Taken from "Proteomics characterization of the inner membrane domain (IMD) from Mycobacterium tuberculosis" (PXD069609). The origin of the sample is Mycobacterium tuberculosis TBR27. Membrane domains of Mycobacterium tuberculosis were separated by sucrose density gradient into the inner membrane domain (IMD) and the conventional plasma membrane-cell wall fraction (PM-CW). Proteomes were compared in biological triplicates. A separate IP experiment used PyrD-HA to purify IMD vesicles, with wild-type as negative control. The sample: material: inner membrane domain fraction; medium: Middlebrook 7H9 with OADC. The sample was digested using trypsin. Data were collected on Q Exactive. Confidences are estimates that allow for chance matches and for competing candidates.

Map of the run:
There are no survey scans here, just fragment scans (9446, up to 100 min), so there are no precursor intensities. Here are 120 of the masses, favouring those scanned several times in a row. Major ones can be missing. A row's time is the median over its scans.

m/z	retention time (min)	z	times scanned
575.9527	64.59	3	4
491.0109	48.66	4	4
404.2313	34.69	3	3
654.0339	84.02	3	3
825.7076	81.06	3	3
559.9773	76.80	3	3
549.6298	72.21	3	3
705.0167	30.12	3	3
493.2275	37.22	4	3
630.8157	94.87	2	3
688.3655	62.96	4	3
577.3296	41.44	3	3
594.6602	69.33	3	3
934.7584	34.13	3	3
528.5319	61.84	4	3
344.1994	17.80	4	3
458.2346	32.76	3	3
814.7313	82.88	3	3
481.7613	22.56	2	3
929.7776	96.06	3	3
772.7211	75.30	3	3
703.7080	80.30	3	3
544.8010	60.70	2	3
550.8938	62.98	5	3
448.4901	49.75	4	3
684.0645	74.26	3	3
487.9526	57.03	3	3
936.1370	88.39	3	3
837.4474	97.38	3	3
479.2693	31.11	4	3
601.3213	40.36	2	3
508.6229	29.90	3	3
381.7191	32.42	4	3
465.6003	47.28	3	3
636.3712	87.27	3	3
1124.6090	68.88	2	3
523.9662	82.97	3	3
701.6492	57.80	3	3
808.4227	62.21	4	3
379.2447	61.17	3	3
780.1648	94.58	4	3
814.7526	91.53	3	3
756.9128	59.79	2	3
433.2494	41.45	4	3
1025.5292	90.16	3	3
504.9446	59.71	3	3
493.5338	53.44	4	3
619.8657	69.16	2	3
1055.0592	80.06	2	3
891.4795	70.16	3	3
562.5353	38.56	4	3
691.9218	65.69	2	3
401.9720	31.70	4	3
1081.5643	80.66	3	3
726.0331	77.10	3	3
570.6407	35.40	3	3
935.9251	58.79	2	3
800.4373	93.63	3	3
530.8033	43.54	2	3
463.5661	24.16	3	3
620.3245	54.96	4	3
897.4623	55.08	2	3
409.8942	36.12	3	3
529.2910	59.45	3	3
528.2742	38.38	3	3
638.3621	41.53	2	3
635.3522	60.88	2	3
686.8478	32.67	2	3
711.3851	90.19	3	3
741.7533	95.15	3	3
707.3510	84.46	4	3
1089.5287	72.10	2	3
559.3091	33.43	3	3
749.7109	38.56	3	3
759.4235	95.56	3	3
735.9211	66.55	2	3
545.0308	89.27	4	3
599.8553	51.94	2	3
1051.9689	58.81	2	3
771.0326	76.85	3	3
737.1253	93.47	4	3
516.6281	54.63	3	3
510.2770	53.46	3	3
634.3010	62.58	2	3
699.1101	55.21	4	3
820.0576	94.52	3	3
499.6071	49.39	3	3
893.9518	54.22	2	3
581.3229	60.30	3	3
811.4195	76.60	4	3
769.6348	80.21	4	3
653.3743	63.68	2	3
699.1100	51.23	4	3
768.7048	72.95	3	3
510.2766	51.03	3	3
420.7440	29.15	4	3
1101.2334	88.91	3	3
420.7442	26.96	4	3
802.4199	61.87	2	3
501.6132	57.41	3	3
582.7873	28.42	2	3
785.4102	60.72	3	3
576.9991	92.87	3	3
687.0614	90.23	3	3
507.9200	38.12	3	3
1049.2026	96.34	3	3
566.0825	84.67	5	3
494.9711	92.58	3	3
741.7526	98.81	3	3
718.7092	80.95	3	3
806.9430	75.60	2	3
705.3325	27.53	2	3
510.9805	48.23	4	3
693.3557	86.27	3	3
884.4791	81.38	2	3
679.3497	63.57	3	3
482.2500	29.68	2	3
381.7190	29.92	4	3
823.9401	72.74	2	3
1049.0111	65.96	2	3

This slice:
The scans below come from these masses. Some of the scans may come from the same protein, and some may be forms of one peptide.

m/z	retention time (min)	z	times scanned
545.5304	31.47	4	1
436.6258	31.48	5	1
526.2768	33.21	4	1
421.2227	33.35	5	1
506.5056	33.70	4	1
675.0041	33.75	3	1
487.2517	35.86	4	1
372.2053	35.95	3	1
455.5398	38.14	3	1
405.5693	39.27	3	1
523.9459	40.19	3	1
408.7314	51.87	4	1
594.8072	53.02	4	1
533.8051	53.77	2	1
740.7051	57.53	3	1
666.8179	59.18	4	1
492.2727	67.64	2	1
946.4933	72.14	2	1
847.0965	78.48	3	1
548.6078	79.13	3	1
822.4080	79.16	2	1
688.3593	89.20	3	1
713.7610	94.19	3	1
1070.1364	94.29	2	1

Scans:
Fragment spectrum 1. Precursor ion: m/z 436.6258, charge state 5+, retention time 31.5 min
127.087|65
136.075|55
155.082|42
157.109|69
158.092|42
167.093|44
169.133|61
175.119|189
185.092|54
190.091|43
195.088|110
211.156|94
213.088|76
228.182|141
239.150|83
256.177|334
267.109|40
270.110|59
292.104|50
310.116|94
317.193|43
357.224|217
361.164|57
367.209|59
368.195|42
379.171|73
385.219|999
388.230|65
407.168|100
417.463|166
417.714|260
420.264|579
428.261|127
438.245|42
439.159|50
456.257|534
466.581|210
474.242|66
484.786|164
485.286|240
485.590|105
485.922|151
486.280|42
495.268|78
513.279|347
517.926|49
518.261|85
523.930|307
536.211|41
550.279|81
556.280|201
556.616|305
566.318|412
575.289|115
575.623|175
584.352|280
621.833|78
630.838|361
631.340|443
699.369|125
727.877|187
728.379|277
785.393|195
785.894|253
Proposed peptides: {"RVEAGPDGHEYEVRPVAAAR": 0.99}
Matched peaks:
b3: 385.219
y8^2+: 420.264
b4: 456.257
y11^2+ iso1: 631.340
y10^2+: 566.318
y11^2+: 630.838
b5: 513.279
b2: 256.177
y14^3+: 523.930
y15^3+ iso1: 556.616
y6: 584.352
y13^2+ iso1: 728.379
y14^2+ iso1: 785.894
a5: 485.286
a3: 357.224
y12^3+: 466.581
y15^3+: 556.280
y14^2+: 785.393
y1: 175.119
y13^2+: 727.877
y16^3+ iso1: 575.623
y9^2+: 484.786
y13^3+ iso1: 485.922
a2: 228.182
a4: 428.261
y12^2+: 699.369
y16^3+: 575.289
GH internal: 195.088
y13^3+: 485.590
PDGH internal: 407.168
DGH internal: 310.116
b2-NH3: 239.150
y11-H2O^2+: 621.833
b5-H2O: 495.268
PD internal: 213.088
y1-H2O: 157.109
GP-CO internal: 127.087
y4: 388.230
b3-H2O: 367.209
GPD internal: 270.110
immonium Y: 136.075
PD-CO internal: 185.092
DGHE internal: 439.159
GH-CO internal: 167.093
y3: 317.193
b3-NH3: 368.195
a5 iso1: 486.280
y1-NH3: 158.092
GP internal: 155.082
b4-H2O: 438.245
PDGHE internal: 536.211
HE internal: 267.109

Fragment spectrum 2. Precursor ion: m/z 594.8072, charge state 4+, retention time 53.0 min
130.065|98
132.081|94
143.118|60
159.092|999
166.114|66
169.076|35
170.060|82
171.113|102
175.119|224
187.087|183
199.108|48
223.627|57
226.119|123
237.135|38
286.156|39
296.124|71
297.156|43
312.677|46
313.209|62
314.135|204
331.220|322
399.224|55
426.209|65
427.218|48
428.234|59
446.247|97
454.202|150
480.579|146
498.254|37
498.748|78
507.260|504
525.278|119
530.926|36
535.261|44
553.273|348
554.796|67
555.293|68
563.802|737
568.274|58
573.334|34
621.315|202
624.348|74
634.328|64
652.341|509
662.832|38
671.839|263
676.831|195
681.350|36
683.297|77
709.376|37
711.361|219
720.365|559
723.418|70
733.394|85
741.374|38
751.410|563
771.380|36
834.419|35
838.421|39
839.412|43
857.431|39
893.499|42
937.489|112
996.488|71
Proposed peptides: {"SGTAHVVVWPTDLPQAGVDDRR": 0.99}
Matched peaks:
immonium W: 159.092
y10^2+: 563.802
b8: 751.410
y13^2+: 720.365
b7: 652.341
y9^2+: 507.260
b6: 553.273
y2: 331.220
y12^2+: 671.839
y1: 175.119
y13-H2O^2+: 711.361
PTD internal: 314.135
y11^2+: 621.315
b5: 454.202
y13^3+: 480.579
PQ internal: 226.119
a6: 525.278
b9: 937.489
PT-CO internal: 171.113
y3: 446.247
b8-H2O: 733.394
y9-NH3^2+: 498.748
a7: 624.348
y9-NH3: 996.488
PTD-H2O internal: 296.124
a8: 723.418
y10-NH3^2+: 555.293
y10-H2O^2+: 554.796
y2^2+: 166.114
a5: 426.209
b7-H2O: 634.328
y2-H2O: 313.209
y3-H2O: 428.234
PQAGVD internal: 568.274
y3^2+: 223.627
PT internal: 199.108
PTDL internal: 427.218
b6-H2O: 535.261
PQA internal: 297.156
VW internal: 286.156
HV internal: 237.135
y12-H2O^2+: 662.832
y9-H2O^2+: 498.254
y7-NH3: 771.380

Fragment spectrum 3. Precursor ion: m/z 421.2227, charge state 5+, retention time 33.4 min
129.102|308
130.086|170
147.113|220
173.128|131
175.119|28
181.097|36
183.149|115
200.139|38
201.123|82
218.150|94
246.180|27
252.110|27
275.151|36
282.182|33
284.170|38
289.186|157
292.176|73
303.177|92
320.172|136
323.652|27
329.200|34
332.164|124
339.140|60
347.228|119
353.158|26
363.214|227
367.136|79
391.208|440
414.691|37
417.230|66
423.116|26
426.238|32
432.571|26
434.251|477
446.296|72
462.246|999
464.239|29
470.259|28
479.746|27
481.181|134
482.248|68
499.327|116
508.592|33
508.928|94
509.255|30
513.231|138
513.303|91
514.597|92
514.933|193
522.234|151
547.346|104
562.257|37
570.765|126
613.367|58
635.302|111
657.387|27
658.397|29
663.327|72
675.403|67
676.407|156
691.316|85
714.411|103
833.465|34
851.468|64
Proposed peptides: {"RYAAVGGDHNPIHTNPIAAK": 0.99}
Matched peaks:
b4: 462.246
a4: 434.251
b3: 391.208
y1-H2O: 129.102
a3: 363.214
y1: 147.113
y1-NH3: 130.086
y3: 289.186
b2: 320.172
y5: 499.327
y7: 714.411
y2: 218.150
y15^3+: 514.597
y2-NH3: 201.123
DHN internal: 367.136
a2: 292.176
y8-H2O^2+: 417.230
y8: 851.468
y6: 613.367
y8-H2O: 833.465
PIA internal: 282.182
y8^2+: 426.238
HN internal: 252.110
HTN internal: 353.158
Another precursor seems to contribute: AKLEAAGATVTVK (3+, m/z 420.25): b2 200.139, y2 246.180, y3 347.228, y4 446.296, b5 513.303, y5 547.346, y7 675.403

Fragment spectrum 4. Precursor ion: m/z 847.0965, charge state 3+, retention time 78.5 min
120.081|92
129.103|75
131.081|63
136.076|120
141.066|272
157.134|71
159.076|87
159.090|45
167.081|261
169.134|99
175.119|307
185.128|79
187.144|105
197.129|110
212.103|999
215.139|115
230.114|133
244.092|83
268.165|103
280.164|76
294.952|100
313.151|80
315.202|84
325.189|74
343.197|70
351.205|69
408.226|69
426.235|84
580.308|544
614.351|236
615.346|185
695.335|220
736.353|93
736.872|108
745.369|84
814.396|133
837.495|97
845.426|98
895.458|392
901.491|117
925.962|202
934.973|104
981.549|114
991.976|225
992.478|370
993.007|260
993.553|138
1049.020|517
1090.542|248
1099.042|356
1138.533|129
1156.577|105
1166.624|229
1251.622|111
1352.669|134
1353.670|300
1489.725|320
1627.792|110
Proposed peptides: {"GTALTLDQLHHTLQDSLDYLER": 0.99}
Matched peaks:
b3-H2O: 212.103
y4: 580.308
y7: 895.458
y16^2+ iso1: 992.478
y18^2+: 1099.042
y12: 1489.725
y1: 175.119
b2-H2O: 141.066
y18-NH3^2+: 1090.542
y16^2+: 991.976
y5: 695.335
y15-NH3^2+: 925.962
y11: 1352.669
b3: 230.114
y9: 1138.533
immonium Y: 136.076
LT internal: 215.139
y10: 1251.622
LT-H2O internal: 197.129
b15-NH3: 1627.792
LT-CO internal: 187.144
b2: 159.076
b5-H2O: 426.235
y12^2+: 745.369
a4: 315.202
DQ internal: 244.092
AL internal: 185.128
b4-H2O: 325.189
AL-CO internal: 157.134
b4: 343.197
a2: 131.081

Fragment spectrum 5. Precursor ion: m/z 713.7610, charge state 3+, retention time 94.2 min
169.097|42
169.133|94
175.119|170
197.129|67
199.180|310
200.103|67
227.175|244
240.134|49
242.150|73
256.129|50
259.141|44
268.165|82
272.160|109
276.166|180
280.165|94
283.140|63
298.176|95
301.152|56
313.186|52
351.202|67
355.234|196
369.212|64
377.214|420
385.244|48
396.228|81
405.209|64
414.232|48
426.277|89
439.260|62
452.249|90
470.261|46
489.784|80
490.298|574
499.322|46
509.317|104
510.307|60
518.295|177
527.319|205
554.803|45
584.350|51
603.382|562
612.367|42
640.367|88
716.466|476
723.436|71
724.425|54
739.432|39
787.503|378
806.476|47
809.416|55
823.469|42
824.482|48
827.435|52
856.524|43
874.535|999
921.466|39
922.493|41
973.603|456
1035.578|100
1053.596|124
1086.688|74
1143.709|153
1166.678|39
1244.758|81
Proposed peptides: {"ILQATPVTATGLVSALLLTTR": 0.99}
Matched peaks:
y8: 874.535
y4: 490.298
y5: 603.382
y6: 716.466
y9: 973.603
y3: 377.214
y7: 787.503
a2: 199.180
b2: 227.175
b5: 527.319
b3: 355.234
y2: 276.166
y1: 175.119
y11: 1143.709
b11: 1053.596
VTA internal: 272.160
b11-H2O: 1035.578
TPV internal: 298.176
PV-CO internal: 169.133
TPV-H2O internal: 280.165
y12: 1244.758
y10: 1086.688
LQ internal: 242.150
b7: 723.436
PV internal: 197.129
QA internal: 200.103
ATPV internal: 369.212
QAT-H2O internal: 283.140
QAT internal: 301.152
LQA internal: 313.186
b8: 824.482
LQAT internal: 414.232
SALL internal: 385.244
b8-H2O: 806.476
a5: 499.322
PVTAT internal: 470.261
y2-NH3: 259.141
y8-H2O: 856.524
b12: 1166.678

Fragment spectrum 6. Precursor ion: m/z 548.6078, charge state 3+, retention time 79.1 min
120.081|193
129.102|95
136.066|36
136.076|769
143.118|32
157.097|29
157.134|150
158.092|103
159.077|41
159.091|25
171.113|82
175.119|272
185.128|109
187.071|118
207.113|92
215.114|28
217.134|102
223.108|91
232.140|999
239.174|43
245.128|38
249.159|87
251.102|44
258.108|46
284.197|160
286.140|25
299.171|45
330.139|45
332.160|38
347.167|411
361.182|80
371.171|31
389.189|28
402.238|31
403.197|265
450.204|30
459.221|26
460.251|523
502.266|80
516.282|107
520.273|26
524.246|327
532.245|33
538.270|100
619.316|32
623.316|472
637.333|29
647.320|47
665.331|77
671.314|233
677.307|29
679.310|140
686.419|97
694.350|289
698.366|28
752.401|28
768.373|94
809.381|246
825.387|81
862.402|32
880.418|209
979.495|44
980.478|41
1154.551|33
Proposed peptides: {"LGLMSYVADAYLDGR": 0.99}
Matched peaks:
y2: 232.140
immonium Y: 136.076
y4: 460.251
y5: 623.316
y3: 347.167
y6: 694.350
y1: 175.119
y7: 809.381
y8: 880.418
b3: 284.197
AD internal: 187.071
y1-NH3: 158.092
LM-CO internal: 217.134
SY-CO internal: 223.108
b2: 171.113
b5: 502.266
b6: 665.331
b6-H2O: 647.320
ADA internal: 258.108
y3-NH3: 330.139
SY internal: 251.102
y9: 979.495
AD-CO internal: 159.077
LM internal: 245.128
LMS internal: 332.160
a2: 143.118
y8-H2O: 862.402
a6: 637.333
y2-NH3: 215.114
GLMS internal: 389.189
VAD internal: 286.140

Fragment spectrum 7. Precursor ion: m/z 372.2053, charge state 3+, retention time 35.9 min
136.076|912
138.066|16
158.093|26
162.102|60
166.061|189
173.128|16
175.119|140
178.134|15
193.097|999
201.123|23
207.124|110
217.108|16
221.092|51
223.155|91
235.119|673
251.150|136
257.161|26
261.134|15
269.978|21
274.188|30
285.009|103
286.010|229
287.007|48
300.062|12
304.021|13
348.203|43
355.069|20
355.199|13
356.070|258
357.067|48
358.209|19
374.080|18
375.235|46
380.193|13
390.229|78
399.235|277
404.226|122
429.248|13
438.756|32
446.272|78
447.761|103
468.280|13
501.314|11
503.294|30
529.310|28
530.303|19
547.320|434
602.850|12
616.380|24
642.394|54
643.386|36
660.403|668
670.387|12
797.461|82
Proposed peptides: {"GYPHLTATVR": 0.99}
Matched peaks:
a2: 193.097
immonium Y: 136.076
PH internal: 235.119
y6: 660.403
y5: 547.320
y7^2+: 399.235
y1: 175.119
HL internal: 251.150
PH-CO internal: 207.124
y8^2+: 447.761
HL-CO internal: 223.155
y7: 797.461
y4: 446.272
y7-H2O^2+: 390.229
y6-H2O: 642.394
b2: 221.092
y3: 375.235
PHL internal: 348.203
y8-H2O^2+: 438.756
y2: 274.188
y2-NH3: 257.161
y1-NH3: 158.093
TV internal: 201.123
y3-NH3: 358.209
TV-CO internal: 173.128
y4-NH3: 429.248

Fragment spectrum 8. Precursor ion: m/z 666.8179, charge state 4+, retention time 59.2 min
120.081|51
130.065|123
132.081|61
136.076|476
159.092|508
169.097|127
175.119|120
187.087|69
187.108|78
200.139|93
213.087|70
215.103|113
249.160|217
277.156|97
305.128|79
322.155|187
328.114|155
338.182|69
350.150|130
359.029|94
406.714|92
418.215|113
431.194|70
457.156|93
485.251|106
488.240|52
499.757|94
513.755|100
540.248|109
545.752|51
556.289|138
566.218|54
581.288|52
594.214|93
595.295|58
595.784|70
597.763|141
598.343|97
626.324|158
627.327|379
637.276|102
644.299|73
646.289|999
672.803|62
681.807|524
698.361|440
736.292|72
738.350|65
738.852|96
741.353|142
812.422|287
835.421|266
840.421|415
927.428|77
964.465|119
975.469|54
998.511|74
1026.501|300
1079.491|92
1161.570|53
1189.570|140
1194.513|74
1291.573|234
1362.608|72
Proposed peptides: {"VDSGREPVWYIAPDDEHAAAFYR": 0.99}
Matched peaks:
y11^2+: 646.289
y12^2+: 681.807
immonium W: 159.092
immonium Y: 136.076
y6: 698.361
b8: 840.421
y5: 627.327
b9: 1026.501
a8: 812.422
y7: 835.421
y11: 1291.573
YI-CO internal: 249.160
WY-CO internal: 322.155
PDD internal: 328.114
b7: 741.353
y10^2+: 597.763
b10: 1189.570
y4: 556.289
WY internal: 350.150
AP internal: 169.097
y1: 175.119
y8: 964.465
y7^2+: 418.215
b2: 215.103
y9^2+: 540.248
y3: 485.251
b9^2+: 513.755
YI internal: 277.156
y13^2+ iso1: 738.852
PDDE internal: 457.156
PDDEH internal: 594.214
y9: 1079.491
a2: 187.108
y10: 1194.513
a9: 998.511
b6: 644.299
y12: 1362.608
y11^3+: 431.194
PD internal: 213.087
y2: 338.182
y13^2+: 738.350
y12-H2O^2+: 672.803
a10: 1161.570
immonium F: 120.081

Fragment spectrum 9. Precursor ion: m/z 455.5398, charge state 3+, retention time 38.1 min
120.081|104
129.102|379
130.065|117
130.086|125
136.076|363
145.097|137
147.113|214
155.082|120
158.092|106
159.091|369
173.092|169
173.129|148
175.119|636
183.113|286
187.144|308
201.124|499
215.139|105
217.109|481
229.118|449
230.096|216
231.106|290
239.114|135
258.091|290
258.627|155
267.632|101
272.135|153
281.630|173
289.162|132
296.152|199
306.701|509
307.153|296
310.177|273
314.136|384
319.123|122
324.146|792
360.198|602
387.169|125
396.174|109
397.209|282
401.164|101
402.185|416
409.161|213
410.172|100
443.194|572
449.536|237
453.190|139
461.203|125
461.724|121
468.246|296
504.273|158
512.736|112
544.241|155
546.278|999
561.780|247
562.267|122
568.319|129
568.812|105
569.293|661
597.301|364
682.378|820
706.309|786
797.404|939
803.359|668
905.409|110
Proposed peptides: {"HWHTPC[Carbamidomethyl]WANR": 0.99}
Matched peaks:
y4: 546.278
b2: 324.146
y5: 706.309
y6: 803.359
y1: 175.119
y3: 360.198
b3-H2O: 443.194
y6^2+: 402.185
immonium W: 159.091
b3^2+: 231.106
PC[Carbamidomethyl] internal: 258.091
precursor-H2O^3+: 449.536
PC[Carbamidomethyl]-CO internal: 230.096
a2: 296.152
b4^2+: 281.630
b4-H2O: 544.241
y2-NH3: 272.135
HT internal: 239.114
y2: 289.162
b3: 461.203
y1-NH3: 158.092
b6-H2O^2+: 401.164
b6^2+: 410.172

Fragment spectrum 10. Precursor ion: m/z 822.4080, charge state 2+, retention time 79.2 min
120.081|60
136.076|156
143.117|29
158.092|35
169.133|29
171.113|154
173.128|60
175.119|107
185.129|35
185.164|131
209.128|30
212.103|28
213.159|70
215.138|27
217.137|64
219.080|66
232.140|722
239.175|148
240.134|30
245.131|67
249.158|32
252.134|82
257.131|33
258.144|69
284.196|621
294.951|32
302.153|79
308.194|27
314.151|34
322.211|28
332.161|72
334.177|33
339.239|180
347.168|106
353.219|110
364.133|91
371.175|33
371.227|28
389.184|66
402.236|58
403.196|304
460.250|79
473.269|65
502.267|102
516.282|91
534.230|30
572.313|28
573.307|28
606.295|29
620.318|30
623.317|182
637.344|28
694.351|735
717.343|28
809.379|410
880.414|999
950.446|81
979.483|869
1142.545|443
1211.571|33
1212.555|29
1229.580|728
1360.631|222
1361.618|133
Same neutral mass as scan 6, in a different charge state and at about the same time. Shared peaks include scan 6's y2, y3, y4, y5, y6, y7, y8 and y9.
Proposed peptides: {"LGLMSYVADAYLDGR": 0.99}
Matched peaks:
y8: 880.414
y9: 979.483
y6: 694.351
y11: 1229.580
y2: 232.140
b3: 284.196
y10: 1142.545
y7: 809.379
y12: 1360.631
y5: 623.317
immonium Y: 136.076
b2: 171.113
y12 iso1: 1361.618
y1: 175.119
y3: 347.168
b5: 502.267
y4: 460.250
GLM internal: 302.153
LMS internal: 332.161
LM internal: 245.131
MS internal: 219.080
GLMS internal: 389.184
LM-CO internal: 217.137
y1-NH3: 158.092
LMS-H2O internal: 314.151
YVA internal: 334.177
y11-H2O: 1211.571
a2: 143.117
y11-NH3: 1212.555

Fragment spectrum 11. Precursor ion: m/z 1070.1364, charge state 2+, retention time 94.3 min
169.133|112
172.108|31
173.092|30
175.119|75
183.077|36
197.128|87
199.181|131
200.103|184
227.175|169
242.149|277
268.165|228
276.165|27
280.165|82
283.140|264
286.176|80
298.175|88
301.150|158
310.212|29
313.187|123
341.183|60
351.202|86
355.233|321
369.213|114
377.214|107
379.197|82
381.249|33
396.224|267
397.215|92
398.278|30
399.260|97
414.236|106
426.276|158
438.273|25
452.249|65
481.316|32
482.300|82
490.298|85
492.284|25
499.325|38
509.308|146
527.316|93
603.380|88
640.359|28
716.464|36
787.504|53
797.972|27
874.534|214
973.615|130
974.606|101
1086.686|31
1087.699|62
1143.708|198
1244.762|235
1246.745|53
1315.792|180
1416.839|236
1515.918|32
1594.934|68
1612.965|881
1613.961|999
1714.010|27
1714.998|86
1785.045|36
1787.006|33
The same neutral mass as scan 5, at another charge and at about the same time. Recurring here: that scan's y4, y5, y6, y7, y8, y10, y11 and y12.
Proposed peptides: {"ILQATPVTATGLVSALLLTTR": 0.99}
Matched peaks:
y16 iso1: 1613.961
y16: 1612.965
b3: 355.233
LQ internal: 242.149
QAT-H2O internal: 283.140
y14: 1416.839
y12: 1244.762
y8: 874.534
y11: 1143.708
QA internal: 200.103
y13: 1315.792
b2: 227.175
QAT internal: 301.150
b5-H2O: 509.308
a2: 199.181
LQA internal: 313.187
ATPV internal: 369.213
PV-CO internal: 169.133
y3: 377.214
LQAT internal: 414.236
b5: 527.316
y5: 603.380
TPV internal: 298.175
PV internal: 197.128
y4: 490.298
TPV-H2O internal: 280.165
y1: 175.119
y7: 787.504
a5: 499.325
y6: 716.464
y18: 1785.045
y15: 1515.918
QA-CO internal: 172.108
y10: 1086.686
AT internal: 173.092
y2: 276.165
y16-H2O^2+: 797.972
y17: 1714.010

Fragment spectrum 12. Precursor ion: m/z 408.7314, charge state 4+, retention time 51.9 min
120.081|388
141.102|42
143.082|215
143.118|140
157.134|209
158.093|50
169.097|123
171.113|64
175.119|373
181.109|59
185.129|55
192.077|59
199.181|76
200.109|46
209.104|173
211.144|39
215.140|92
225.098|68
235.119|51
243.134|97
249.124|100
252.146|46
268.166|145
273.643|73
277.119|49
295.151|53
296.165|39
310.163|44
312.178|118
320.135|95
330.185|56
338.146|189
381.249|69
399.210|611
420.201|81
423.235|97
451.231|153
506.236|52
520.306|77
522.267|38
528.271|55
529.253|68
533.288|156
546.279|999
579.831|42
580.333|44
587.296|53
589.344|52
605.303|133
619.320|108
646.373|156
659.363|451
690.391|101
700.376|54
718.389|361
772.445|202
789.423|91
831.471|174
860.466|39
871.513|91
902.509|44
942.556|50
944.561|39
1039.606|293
Proposed peptides: {"AALEAHPAVLLFSHR": 0.99}
Matched peaks:
y4: 546.279
y3: 399.210
y5: 659.363
immonium F: 120.081
y1: 175.119
y9: 1039.606
b2: 143.082
AL-CO internal: 157.134
y6: 772.445
EAH internal: 338.146
AH internal: 209.104
LEAH internal: 451.231
PAV internal: 268.166
AV-CO internal: 143.118
PA internal: 169.097
y2: 312.178
LE internal: 243.134
EAH-H2O internal: 320.135
LE-CO internal: 215.140
y7: 871.513
y9^2+: 520.306
y4^2+: 273.643
PAVL internal: 381.249
y4-NH3: 529.253
SH internal: 225.098
AV internal: 171.113
AH-CO internal: 181.109
y5^2+: 330.185
AL internal: 185.129
y4-H2O: 528.271
y2-NH3: 295.151
HP internal: 235.119
y1-NH3: 158.093
y8: 942.556
y3^2+: 200.109
y10-H2O^2+ iso1: 580.333
PA-CO internal: 141.102
y10-H2O^2+: 579.831
b9: 860.466

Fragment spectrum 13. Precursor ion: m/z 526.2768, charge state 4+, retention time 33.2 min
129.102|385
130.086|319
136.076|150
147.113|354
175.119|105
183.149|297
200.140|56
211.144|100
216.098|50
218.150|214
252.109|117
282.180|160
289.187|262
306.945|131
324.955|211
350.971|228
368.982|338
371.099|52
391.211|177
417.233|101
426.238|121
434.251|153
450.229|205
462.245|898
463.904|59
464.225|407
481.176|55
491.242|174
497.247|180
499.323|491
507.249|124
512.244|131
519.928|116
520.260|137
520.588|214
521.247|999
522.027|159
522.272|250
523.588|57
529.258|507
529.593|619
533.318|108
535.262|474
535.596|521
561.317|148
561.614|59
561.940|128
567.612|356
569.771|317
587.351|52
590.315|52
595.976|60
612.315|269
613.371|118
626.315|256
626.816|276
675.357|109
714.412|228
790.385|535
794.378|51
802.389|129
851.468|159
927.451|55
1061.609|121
Same neutral mass as scan 3, in a different charge state and at about the same time. Recurring here: scan 3's y1, y2, y3, y5, y6, y7, y8 and y8^2+.
Proposed peptides: {"RYAAVGGDHNPIHTNPIAAK": 0.99}
Matched peaks:
b10^2+: 521.247
b4: 462.245
b8: 790.385
b15^3+ iso1: 535.596
y5: 499.323
b15^3+: 535.262
b9^2+: 464.225
y1-H2O: 129.102
b16^3+: 567.612
y1: 147.113
y1-NH3: 130.086
b11^2+: 569.771
PI-CO internal: 183.149
b12^2+ iso1: 626.816
y3: 289.187
b12^2+: 626.315
precursor-NH3^4+ iso1: 522.272
y7: 714.412
y2: 218.150
b14^3+: 497.247
b3: 391.211
PIA internal: 282.180
y8: 851.468
precursor-NH3^4+: 522.027
a4: 434.251
immonium Y: 136.076
b5: 561.317
b10-H2O^2+: 512.244
b15^2+: 802.389
y8^2+: 426.238
y10: 1061.609
y6: 613.371
HN internal: 252.109
b7: 675.357
a5: 533.318
y8-H2O^2+: 417.233
PI internal: 211.144
y2-H2O: 200.140
b9: 927.451
TN internal: 216.098

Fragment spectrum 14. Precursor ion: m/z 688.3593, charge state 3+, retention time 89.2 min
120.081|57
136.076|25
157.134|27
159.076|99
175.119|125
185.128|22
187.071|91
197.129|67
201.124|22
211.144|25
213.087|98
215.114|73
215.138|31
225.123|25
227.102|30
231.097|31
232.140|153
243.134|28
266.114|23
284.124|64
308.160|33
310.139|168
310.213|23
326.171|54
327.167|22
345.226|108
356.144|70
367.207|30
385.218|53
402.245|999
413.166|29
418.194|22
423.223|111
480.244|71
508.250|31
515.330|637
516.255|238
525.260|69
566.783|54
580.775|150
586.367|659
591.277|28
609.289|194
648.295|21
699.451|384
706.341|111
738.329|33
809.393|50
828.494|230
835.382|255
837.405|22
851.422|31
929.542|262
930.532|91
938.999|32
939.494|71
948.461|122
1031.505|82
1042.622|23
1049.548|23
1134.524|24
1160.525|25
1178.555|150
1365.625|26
Proposed peptides: {"DAPPDIGPEELTELALGLGR": 0.99}
Matched peaks:
y4: 402.245
y6: 586.367
y5: 515.330
y7: 699.451
y9: 929.542
y8: 828.494
b6: 609.289
PPD internal: 310.139
y2: 232.140
y1: 175.119
PPDI internal: 423.223
y3: 345.226
a2: 159.076
PD internal: 213.087
b2: 187.071
y9 iso1: 930.532
y2-NH3: 215.114
PPDIG internal: 480.244
y18^2+ iso1: 939.494
PEE internal: 356.144
LT-H2O internal: 197.129
b3: 284.124
PDI internal: 326.171
y4-NH3: 385.218
y18^2+: 938.999
LT internal: 215.138
TE internal: 231.097
PE internal: 227.102
GPEE internal: 413.166
b6-H2O: 591.277
EL internal: 243.134
LA-CO internal: 157.134
EL-H2O internal: 225.123
b11: 1134.524
b3-H2O: 266.114
y10: 1042.622
LA internal: 185.128
b7-H2O: 648.295

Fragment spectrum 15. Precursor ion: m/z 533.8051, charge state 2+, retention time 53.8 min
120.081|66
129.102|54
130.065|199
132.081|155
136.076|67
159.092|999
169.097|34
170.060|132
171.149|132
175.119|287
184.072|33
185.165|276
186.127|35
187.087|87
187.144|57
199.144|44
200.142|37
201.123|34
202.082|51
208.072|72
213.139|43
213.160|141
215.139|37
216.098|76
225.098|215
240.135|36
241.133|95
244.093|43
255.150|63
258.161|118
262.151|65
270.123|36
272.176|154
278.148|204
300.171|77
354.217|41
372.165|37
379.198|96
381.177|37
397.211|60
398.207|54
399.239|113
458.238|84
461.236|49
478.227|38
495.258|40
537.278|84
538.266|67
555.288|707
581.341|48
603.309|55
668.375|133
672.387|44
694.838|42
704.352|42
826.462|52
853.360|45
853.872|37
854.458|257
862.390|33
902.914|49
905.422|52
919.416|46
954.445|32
Proposed peptides: {"VIWLPPADR": 0.99}
Matched peaks:
immonium W: 159.092
y5: 555.288
y1: 175.119
a2: 185.165
y7: 854.458
y5^2+: 278.148
IW-CO internal: 272.176
b2: 213.160
y6: 668.375
b3: 399.239
y4: 458.238
y5-H2O: 537.278
IW internal: 300.171
y5-NH3: 538.266
PPAD internal: 381.177
PA internal: 169.097

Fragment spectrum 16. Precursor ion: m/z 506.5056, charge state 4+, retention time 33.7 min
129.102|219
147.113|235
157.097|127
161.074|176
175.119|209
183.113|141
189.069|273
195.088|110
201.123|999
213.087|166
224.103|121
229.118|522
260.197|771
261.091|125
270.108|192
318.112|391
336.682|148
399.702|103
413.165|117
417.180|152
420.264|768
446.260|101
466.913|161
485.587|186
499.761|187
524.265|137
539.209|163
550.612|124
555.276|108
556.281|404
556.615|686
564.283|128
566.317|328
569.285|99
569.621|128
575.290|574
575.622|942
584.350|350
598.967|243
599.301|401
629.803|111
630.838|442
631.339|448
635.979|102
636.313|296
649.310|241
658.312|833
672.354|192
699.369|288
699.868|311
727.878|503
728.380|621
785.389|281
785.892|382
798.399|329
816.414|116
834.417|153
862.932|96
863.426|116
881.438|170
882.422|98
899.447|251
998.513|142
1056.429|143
Against scan 1, this peptide measures about 156.10 Da lighter. Shared peaks include that scan's y10^2+, y11^2+, y12^2+, y13^2+, y13^3+, y14^2+, y15^3+ and y16^3+. Shifted by that mass: scan 1's b3 to 229.118 (b2 here).
Proposed peptides: {"VEAGPDGHEYEVRPVAAAR": 0.99}
Matched peaks:
a2: 201.123
y16^3+ iso1: 575.622
y8^2+: 420.264
y15^3+ iso1: 556.615
y13^2+ iso1: 728.380
y16^3+: 575.290
b2: 229.118
y13^2+: 727.878
y11^2+ iso1: 631.339
y11^2+: 630.838
y15^3+: 556.281
y17^3+ iso1: 599.301
y14^2+ iso1: 785.892
y6: 584.350
y10^2+: 566.317
y12^2+ iso1: 699.868
y12^2+: 699.369
y14^2+: 785.389
y17^3+: 598.967
y1: 175.119
GPD internal: 270.108
y13^3+: 485.587

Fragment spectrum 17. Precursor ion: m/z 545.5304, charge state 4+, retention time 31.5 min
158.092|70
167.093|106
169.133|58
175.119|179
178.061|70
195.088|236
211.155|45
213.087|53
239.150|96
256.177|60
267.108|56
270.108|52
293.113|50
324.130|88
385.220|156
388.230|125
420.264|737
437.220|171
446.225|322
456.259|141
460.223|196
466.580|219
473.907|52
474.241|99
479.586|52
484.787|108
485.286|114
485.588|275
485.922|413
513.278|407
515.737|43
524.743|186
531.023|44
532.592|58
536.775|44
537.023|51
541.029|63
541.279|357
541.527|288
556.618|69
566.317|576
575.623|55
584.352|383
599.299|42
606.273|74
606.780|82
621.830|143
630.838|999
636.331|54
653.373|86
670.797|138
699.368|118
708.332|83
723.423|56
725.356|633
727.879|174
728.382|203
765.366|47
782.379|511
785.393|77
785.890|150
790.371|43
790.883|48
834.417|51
Same neutral mass as scan 1, at another charge and at about the same time. The peaks in common include that scan's y9^2+, y10^2+, y11^2+, y12^2+, y12^3+, y13^2+, y13^3+ and y14^2+.
Proposed peptides: {"RVEAGPDGHEYEVRPVAAAR": 0.99}
Matched peaks:
y11^2+: 630.838
y8^2+: 420.264
b7: 725.356
y10^2+: 566.317
b8: 782.379
y13^3+ iso1: 485.922
b5: 513.278
y6: 584.352
precursor-NH3^4+: 541.279
precursor-NH3^4+ iso1: 541.527
y13^3+: 485.588
GH internal: 195.088
y12^3+: 466.580
y13^2+ iso1: 728.382
b9^2+: 460.223
b10^2+: 524.743
y1: 175.119
y13^2+: 727.879
b3: 385.220
y11-H2O^2+: 621.830
b4: 456.259
b12^2+: 670.797
y4: 388.230
y12^2+: 699.368
a5: 485.286
y9^2+: 484.787
GH-CO internal: 167.093
b2-NH3: 239.150
GHE internal: 324.130
b7-NH3: 708.332
b11^2+ iso1: 606.780
y14^2+: 785.393
b11^2+: 606.273
y1-NH3: 158.092
precursor-H2O^4+: 541.029
b2: 256.177
b14^3+: 532.592
HE internal: 267.108
y7-NH3: 723.423
PD internal: 213.087
GPD internal: 270.108
EY internal: 293.113
b10-H2O^2+: 515.737

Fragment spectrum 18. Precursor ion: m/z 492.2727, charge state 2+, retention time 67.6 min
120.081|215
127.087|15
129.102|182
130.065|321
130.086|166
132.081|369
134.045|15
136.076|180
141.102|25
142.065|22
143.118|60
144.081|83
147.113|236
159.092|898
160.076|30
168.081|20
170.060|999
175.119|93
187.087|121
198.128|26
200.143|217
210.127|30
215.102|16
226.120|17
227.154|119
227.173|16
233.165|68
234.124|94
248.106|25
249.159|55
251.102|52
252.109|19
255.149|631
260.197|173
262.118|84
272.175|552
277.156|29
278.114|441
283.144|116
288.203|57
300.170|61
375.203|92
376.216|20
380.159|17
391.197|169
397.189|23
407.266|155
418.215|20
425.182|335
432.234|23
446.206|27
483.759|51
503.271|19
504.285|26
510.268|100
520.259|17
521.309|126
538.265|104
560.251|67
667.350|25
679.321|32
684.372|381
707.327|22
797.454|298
Proposed peptides: {"WLYNFIK": 0.99}
Matched peaks:
immonium W: 159.092
a2: 272.175
y5: 684.372
YNF internal: 425.182
y6: 797.454
y1: 147.113
immonium F: 120.081
y1-H2O: 129.102
immonium Y: 136.076
y2: 260.197
LYN internal: 391.197
y1-NH3: 130.086
y3: 407.266
y4: 521.309
LYNF internal: 538.265
NFI internal: 375.203
b4-NH3: 560.251
b2: 300.170
precursor-NH3^2+: 483.759
y4-NH3: 504.285
y5-NH3: 667.350

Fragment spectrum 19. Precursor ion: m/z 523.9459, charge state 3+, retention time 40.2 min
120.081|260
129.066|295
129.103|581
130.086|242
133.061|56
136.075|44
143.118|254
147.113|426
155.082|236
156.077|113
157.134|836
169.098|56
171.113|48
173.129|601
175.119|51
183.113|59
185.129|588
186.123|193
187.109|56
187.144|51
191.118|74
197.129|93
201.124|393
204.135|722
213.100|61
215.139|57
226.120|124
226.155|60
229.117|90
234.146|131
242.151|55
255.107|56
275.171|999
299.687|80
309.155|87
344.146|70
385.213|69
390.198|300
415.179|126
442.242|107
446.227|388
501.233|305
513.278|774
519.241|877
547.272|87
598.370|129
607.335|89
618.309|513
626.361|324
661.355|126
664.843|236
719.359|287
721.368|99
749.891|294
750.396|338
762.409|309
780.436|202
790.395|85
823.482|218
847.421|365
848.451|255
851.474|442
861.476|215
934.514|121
Proposed peptides: {"AGLDRIPGATVEDAGK": 0.99}
Matched peaks:
y3: 275.171
y5: 519.241
b5: 513.278
y2: 204.135
TV-CO internal: 173.129
y1-H2O: 129.103
y6: 618.309
b9: 851.474
y1: 147.113
TV internal: 201.124
y9: 847.421
y15^2+ iso1: 750.396
b6: 626.361
y5-H2O: 501.233
y4: 390.198
b2: 129.066
y15^2+: 749.891
y7: 719.359
GL-CO internal: 143.118
y1-NH3: 130.086
PG internal: 155.082
y13^2+: 664.843
a9: 823.482
b8: 780.436
y2-H2O: 186.123
a6: 598.370
VEDA internal: 415.179
PGA internal: 226.120
b10-H2O: 934.514
GLDR internal: 442.242
LD internal: 229.117
y12^2+: 607.335
y8: 790.395
VED internal: 344.146
LDR internal: 385.213
TV-H2O internal: 183.113
y2-NH3: 187.109
b3: 242.151
GL internal: 171.113

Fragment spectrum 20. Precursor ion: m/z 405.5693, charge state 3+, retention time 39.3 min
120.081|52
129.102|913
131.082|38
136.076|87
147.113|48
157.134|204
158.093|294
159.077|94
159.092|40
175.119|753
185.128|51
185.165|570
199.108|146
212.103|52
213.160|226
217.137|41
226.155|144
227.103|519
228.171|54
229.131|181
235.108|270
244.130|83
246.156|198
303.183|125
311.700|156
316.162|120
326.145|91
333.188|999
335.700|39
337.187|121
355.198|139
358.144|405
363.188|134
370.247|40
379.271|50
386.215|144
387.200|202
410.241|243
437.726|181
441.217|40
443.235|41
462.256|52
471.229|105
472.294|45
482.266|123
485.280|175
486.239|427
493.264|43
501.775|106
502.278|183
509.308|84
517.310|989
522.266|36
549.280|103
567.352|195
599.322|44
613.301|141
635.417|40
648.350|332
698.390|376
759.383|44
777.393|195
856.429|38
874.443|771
Proposed peptides: {"LVKPEMLASAR": 0.99}
Matched peaks:
y3: 333.188
y5: 517.310
y8: 874.443
y1: 175.119
a2: 185.165
PE internal: 227.103
KPEM internal: 486.239
PEM internal: 358.144
b6: 698.390
y6: 648.350
y1-NH3: 158.093
b2: 213.160
LA-CO internal: 157.134
y4-NH3: 387.200
y2: 246.156
b5: 567.352
y7: 777.393
y2-NH3: 229.131
y8^2+: 437.726
b9^2+: 485.280
PE-CO internal: 199.108
KP internal: 226.155
y4-H2O: 386.215
KPE internal: 355.198
KPE-H2O internal: 337.187
y3-NH3: 316.162
y9^2+: 501.775
PEML internal: 471.229
AS internal: 159.077
VK internal: 228.171
LA internal: 185.128
y7-H2O: 759.383
y9-NH3^2+: 493.264
AS-CO internal: 131.082
y8-H2O: 856.429

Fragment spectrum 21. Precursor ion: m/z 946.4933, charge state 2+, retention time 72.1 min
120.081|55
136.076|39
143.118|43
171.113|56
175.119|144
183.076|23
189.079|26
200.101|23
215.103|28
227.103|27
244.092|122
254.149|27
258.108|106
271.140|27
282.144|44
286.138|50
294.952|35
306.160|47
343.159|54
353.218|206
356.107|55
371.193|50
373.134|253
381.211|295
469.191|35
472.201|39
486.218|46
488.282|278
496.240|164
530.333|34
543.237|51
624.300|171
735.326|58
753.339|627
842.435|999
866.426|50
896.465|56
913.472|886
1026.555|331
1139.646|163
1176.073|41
Proposed peptides: {"[Gln->pyro-Glu]-QVAVDQELIAPAADLAER": 0.99}
Matched peaks:
y8: 842.435
y9: 913.472
b7: 753.339
y10: 1026.555
b4: 381.211
y4: 488.282
DQE internal: 373.134
a4: 353.218
b6: 624.300
b5: 496.240
y11: 1139.646
y1: 175.119
DQ internal: 244.092
QE internal: 258.108
b7-H2O: 735.326
VA internal: 171.113
VDQ internal: 343.159
AVD internal: 286.138
b8: 866.426
QEL internal: 371.193
DQEL internal: 486.218
b3: 282.144
VA-CO internal: 143.118
VDQE internal: 472.201
VD internal: 215.103
a3: 254.149

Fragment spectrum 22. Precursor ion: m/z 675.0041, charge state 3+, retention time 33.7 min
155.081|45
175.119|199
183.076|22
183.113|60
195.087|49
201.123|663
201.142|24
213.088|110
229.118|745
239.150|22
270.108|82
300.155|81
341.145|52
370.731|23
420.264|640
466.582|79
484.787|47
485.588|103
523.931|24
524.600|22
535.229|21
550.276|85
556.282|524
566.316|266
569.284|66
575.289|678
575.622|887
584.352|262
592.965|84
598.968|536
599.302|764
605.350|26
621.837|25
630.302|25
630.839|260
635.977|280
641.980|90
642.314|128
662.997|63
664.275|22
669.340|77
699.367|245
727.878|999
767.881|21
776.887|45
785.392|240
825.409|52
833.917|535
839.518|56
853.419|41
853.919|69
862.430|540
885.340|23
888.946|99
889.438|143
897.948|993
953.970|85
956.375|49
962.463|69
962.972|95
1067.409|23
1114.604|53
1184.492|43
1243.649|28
The same neutral mass as scan 16, in a different charge state and at about the same time. The peaks in common include scan 16's y8^2+, y10^2+, y11^2+, y12^2+, y13^2+, y14^2+, y16^3+ and y17^3+.
Proposed peptides: {"VEAGPDGHEYEVRPVAAAR": 0.99}
Matched peaks:
y13^2+: 727.878
y17^2+: 897.948
y16^3+ iso1: 575.622
y17^3+ iso1: 599.302
b2: 229.118
y16^3+: 575.289
a2: 201.123
y8^2+: 420.264
y16^2+: 862.430
y17^3+: 598.968
y15^2+: 833.917
y10^2+: 566.316
y6: 584.352
y11^2+: 630.839
y12^2+: 699.367
y14^2+: 785.392
y1: 175.119
b17^2+: 889.438
y18^3+ iso1: 642.314
PD internal: 213.088
y17-H2O^2+: 888.946
y18^2+ iso1: 962.972
y18^3+: 641.980
GPD internal: 270.108
b3: 300.155
b16^2+: 853.919
y18^2+: 962.463
y8: 839.518
y10-NH3: 1114.604
y15-NH3^2+: 825.409
AGPD internal: 341.145
GH internal: 195.087
y9^2+: 484.787
y14-NH3^2+: 776.887
GP internal: 155.081
b11: 1184.492
y16-H2O^2+: 853.419
y11-NH3: 1243.649
y11-H2O^2+: 621.837
y7^2+: 370.731

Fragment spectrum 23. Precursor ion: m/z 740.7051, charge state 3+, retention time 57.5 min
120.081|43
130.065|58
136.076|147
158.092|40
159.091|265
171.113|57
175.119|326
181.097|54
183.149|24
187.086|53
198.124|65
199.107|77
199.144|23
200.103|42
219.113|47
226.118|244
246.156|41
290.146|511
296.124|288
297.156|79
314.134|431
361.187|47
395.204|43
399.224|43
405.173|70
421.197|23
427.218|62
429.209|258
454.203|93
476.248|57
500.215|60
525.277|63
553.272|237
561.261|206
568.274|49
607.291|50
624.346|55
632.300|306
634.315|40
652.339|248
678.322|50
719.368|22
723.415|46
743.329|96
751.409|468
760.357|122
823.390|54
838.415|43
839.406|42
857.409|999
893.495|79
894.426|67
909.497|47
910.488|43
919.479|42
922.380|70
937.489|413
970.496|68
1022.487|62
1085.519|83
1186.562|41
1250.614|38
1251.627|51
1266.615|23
Against scan 2, this peptide measures about 156.11 Da lighter. Shared peaks include scan 2's b5, b6, b7, b8, b9 and y1. Shifted by that mass, divided by the ion's charge: that scan's y3 to 290.146 (y2 here), y9^2+ to 429.209 (y8^2+ here).
Proposed peptides: {"SGTAHVVVWPTDLPQAGVDDR": 0.99}
Matched peaks:
y8: 857.409
y2: 290.146
b8: 751.409
PTD internal: 314.134
b9: 937.489
y1: 175.119
y6: 632.300
PTD-H2O internal: 296.124
immonium W: 159.091
y8^2+: 429.209
b7: 652.339
PQ internal: 226.118
b6: 553.272
y5: 561.261
y7: 760.357
y7-NH3: 743.329
b5: 454.203
y10: 1085.519
PQA internal: 297.156
PT internal: 199.107
y3: 405.173
y9: 970.496
PQ-CO internal: 198.124
a6: 525.277
PTDL internal: 427.218
WPTD internal: 500.215
PT-CO internal: 171.113
a7: 624.346
PT-H2O internal: 181.097
b12 iso1: 1251.627
PQAGVD internal: 568.274
a9: 909.497
a8: 723.415
a9 iso1: 910.488
y8-H2O: 839.406
QA internal: 200.103
b9-H2O: 919.479
y11: 1186.562
y1-NH3: 158.092
b12: 1250.614
VV internal: 199.144

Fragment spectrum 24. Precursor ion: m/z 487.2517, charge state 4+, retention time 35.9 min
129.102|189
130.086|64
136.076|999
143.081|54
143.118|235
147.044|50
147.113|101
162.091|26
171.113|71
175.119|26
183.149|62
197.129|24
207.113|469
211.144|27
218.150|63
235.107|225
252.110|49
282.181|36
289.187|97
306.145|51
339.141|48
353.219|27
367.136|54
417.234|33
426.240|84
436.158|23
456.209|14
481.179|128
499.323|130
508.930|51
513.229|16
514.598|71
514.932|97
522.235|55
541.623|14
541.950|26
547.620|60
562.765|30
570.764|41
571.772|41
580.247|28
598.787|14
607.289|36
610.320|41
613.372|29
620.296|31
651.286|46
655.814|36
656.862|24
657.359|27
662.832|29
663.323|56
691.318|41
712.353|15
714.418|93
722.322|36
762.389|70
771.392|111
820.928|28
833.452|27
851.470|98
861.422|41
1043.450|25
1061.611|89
Relative to scan 3, the neutral mass is about 156.10 Da lighter. The peaks in common include that scan's y2, y3, y5, y6, y7, y8, y8^2+ and y15^3+. Moved by the same mass: that scan's b3 to 235.107 (b2 here), b4 to 306.145 (b3 here).
Proposed peptides: {"YAAVGGDHNPIHTNPIAAK": 0.99}
Matched peaks:
immonium Y: 136.076
a2: 207.113
AV-CO internal: 143.118
b2: 235.107
y1-H2O: 129.102
y5: 499.323
y15^2+: 771.392
y1: 147.113
y8: 851.470
y15^3+ iso1: 514.932
y3: 289.187
y7: 714.418
y10: 1061.611
y8^2+: 426.240
AV internal: 171.113
y15^3+: 514.598
y15-H2O^2+: 762.389
y1-NH3: 130.086
y2: 218.150
PI-CO internal: 183.149
y16^3+: 547.620
AA internal: 143.081
DHN internal: 367.136
b3: 306.145
HN internal: 252.110
PIA internal: 282.181
y8-H2O^2+: 417.234
y6: 613.372
y16^2+: 820.928
PI internal: 211.144
PIAA internal: 353.219
y12^2+ iso1: 657.359
y12^2+: 656.862

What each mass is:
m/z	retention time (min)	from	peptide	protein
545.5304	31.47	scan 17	RVEAGPDGHEYEVRPVAAAR	Rv1322
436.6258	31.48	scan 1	RVEAGPDGHEYEVRPVAAAR	Rv1322
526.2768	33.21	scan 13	RYAAVGGDHNPIHTNPIAAK	htdX
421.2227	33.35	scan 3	RYAAVGGDHNPIHTNPIAAK	htdX
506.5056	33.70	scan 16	VEAGPDGHEYEVRPVAAAR	Rv1322
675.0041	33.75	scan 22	VEAGPDGHEYEVRPVAAAR	Rv1322
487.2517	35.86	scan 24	YAAVGGDHNPIHTNPIAAK	htdX
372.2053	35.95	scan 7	GYPHLTATVR	htdX
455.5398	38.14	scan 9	HWHTPC[Carbamidomethyl]WANR	Rv1322
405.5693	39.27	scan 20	LVKPEMLASAR	plsB
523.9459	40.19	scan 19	AGLDRIPGATVEDAGK	plsB
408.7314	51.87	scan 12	AALEAHPAVLLFSHR	plsB
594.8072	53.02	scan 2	SGTAHVVVWPTDLPQAGVDDRR	Rv1322
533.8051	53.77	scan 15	VIWLPPADR	plsB
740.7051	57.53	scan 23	SGTAHVVVWPTDLPQAGVDDR	Rv1322
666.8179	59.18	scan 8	VDSGREPVWYIAPDDEHAAAFYR	plsB
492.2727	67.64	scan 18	WLYNFIK	plsB
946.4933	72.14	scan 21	[Gln->pyro-Glu]-QVAVDQELIAPAADLAER	plsB
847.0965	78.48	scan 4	GTALTLDQLHHTLQDSLDYLER	plsB
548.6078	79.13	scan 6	LGLMSYVADAYLDGR	plsB
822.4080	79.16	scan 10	LGLMSYVADAYLDGR	plsB
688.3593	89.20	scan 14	DAPPDIGPEELTELALGLGR	plsB
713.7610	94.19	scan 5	ILQATPVTATGLVSALLLTTR	plsB
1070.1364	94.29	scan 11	ILQATPVTATGLVSALLLTTR	plsB

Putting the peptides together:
- Scans 1, 2, 9, 16, 17, 22 and 23: 5 peptides of Uncharacterized protein Rv1322 (Rv1322, P9WM27). These scans cover residues 22-41 and 57-88 of its 98 residues.
- Scans 3, 7, 13 and 24: 3 peptides of 3-hydroxyacyl-thioester dehydratase X (htdX, O53664). These scans cover residues 183-202 and 269-278 of its 280 residues.
- Scans 4, 5, 6, 8, 10, 11, 12, 14, 15, 18, 19, 20 and 21: 11 peptides of Glycerol-3-phosphate acyltransferase (plsB, P9WI61). These scans cover residues 91-99, 191-201, 204-219, 263-277, 369-383, 421-427, 480-522, 556-578, 689-708 and 732-749 of its 789 residues.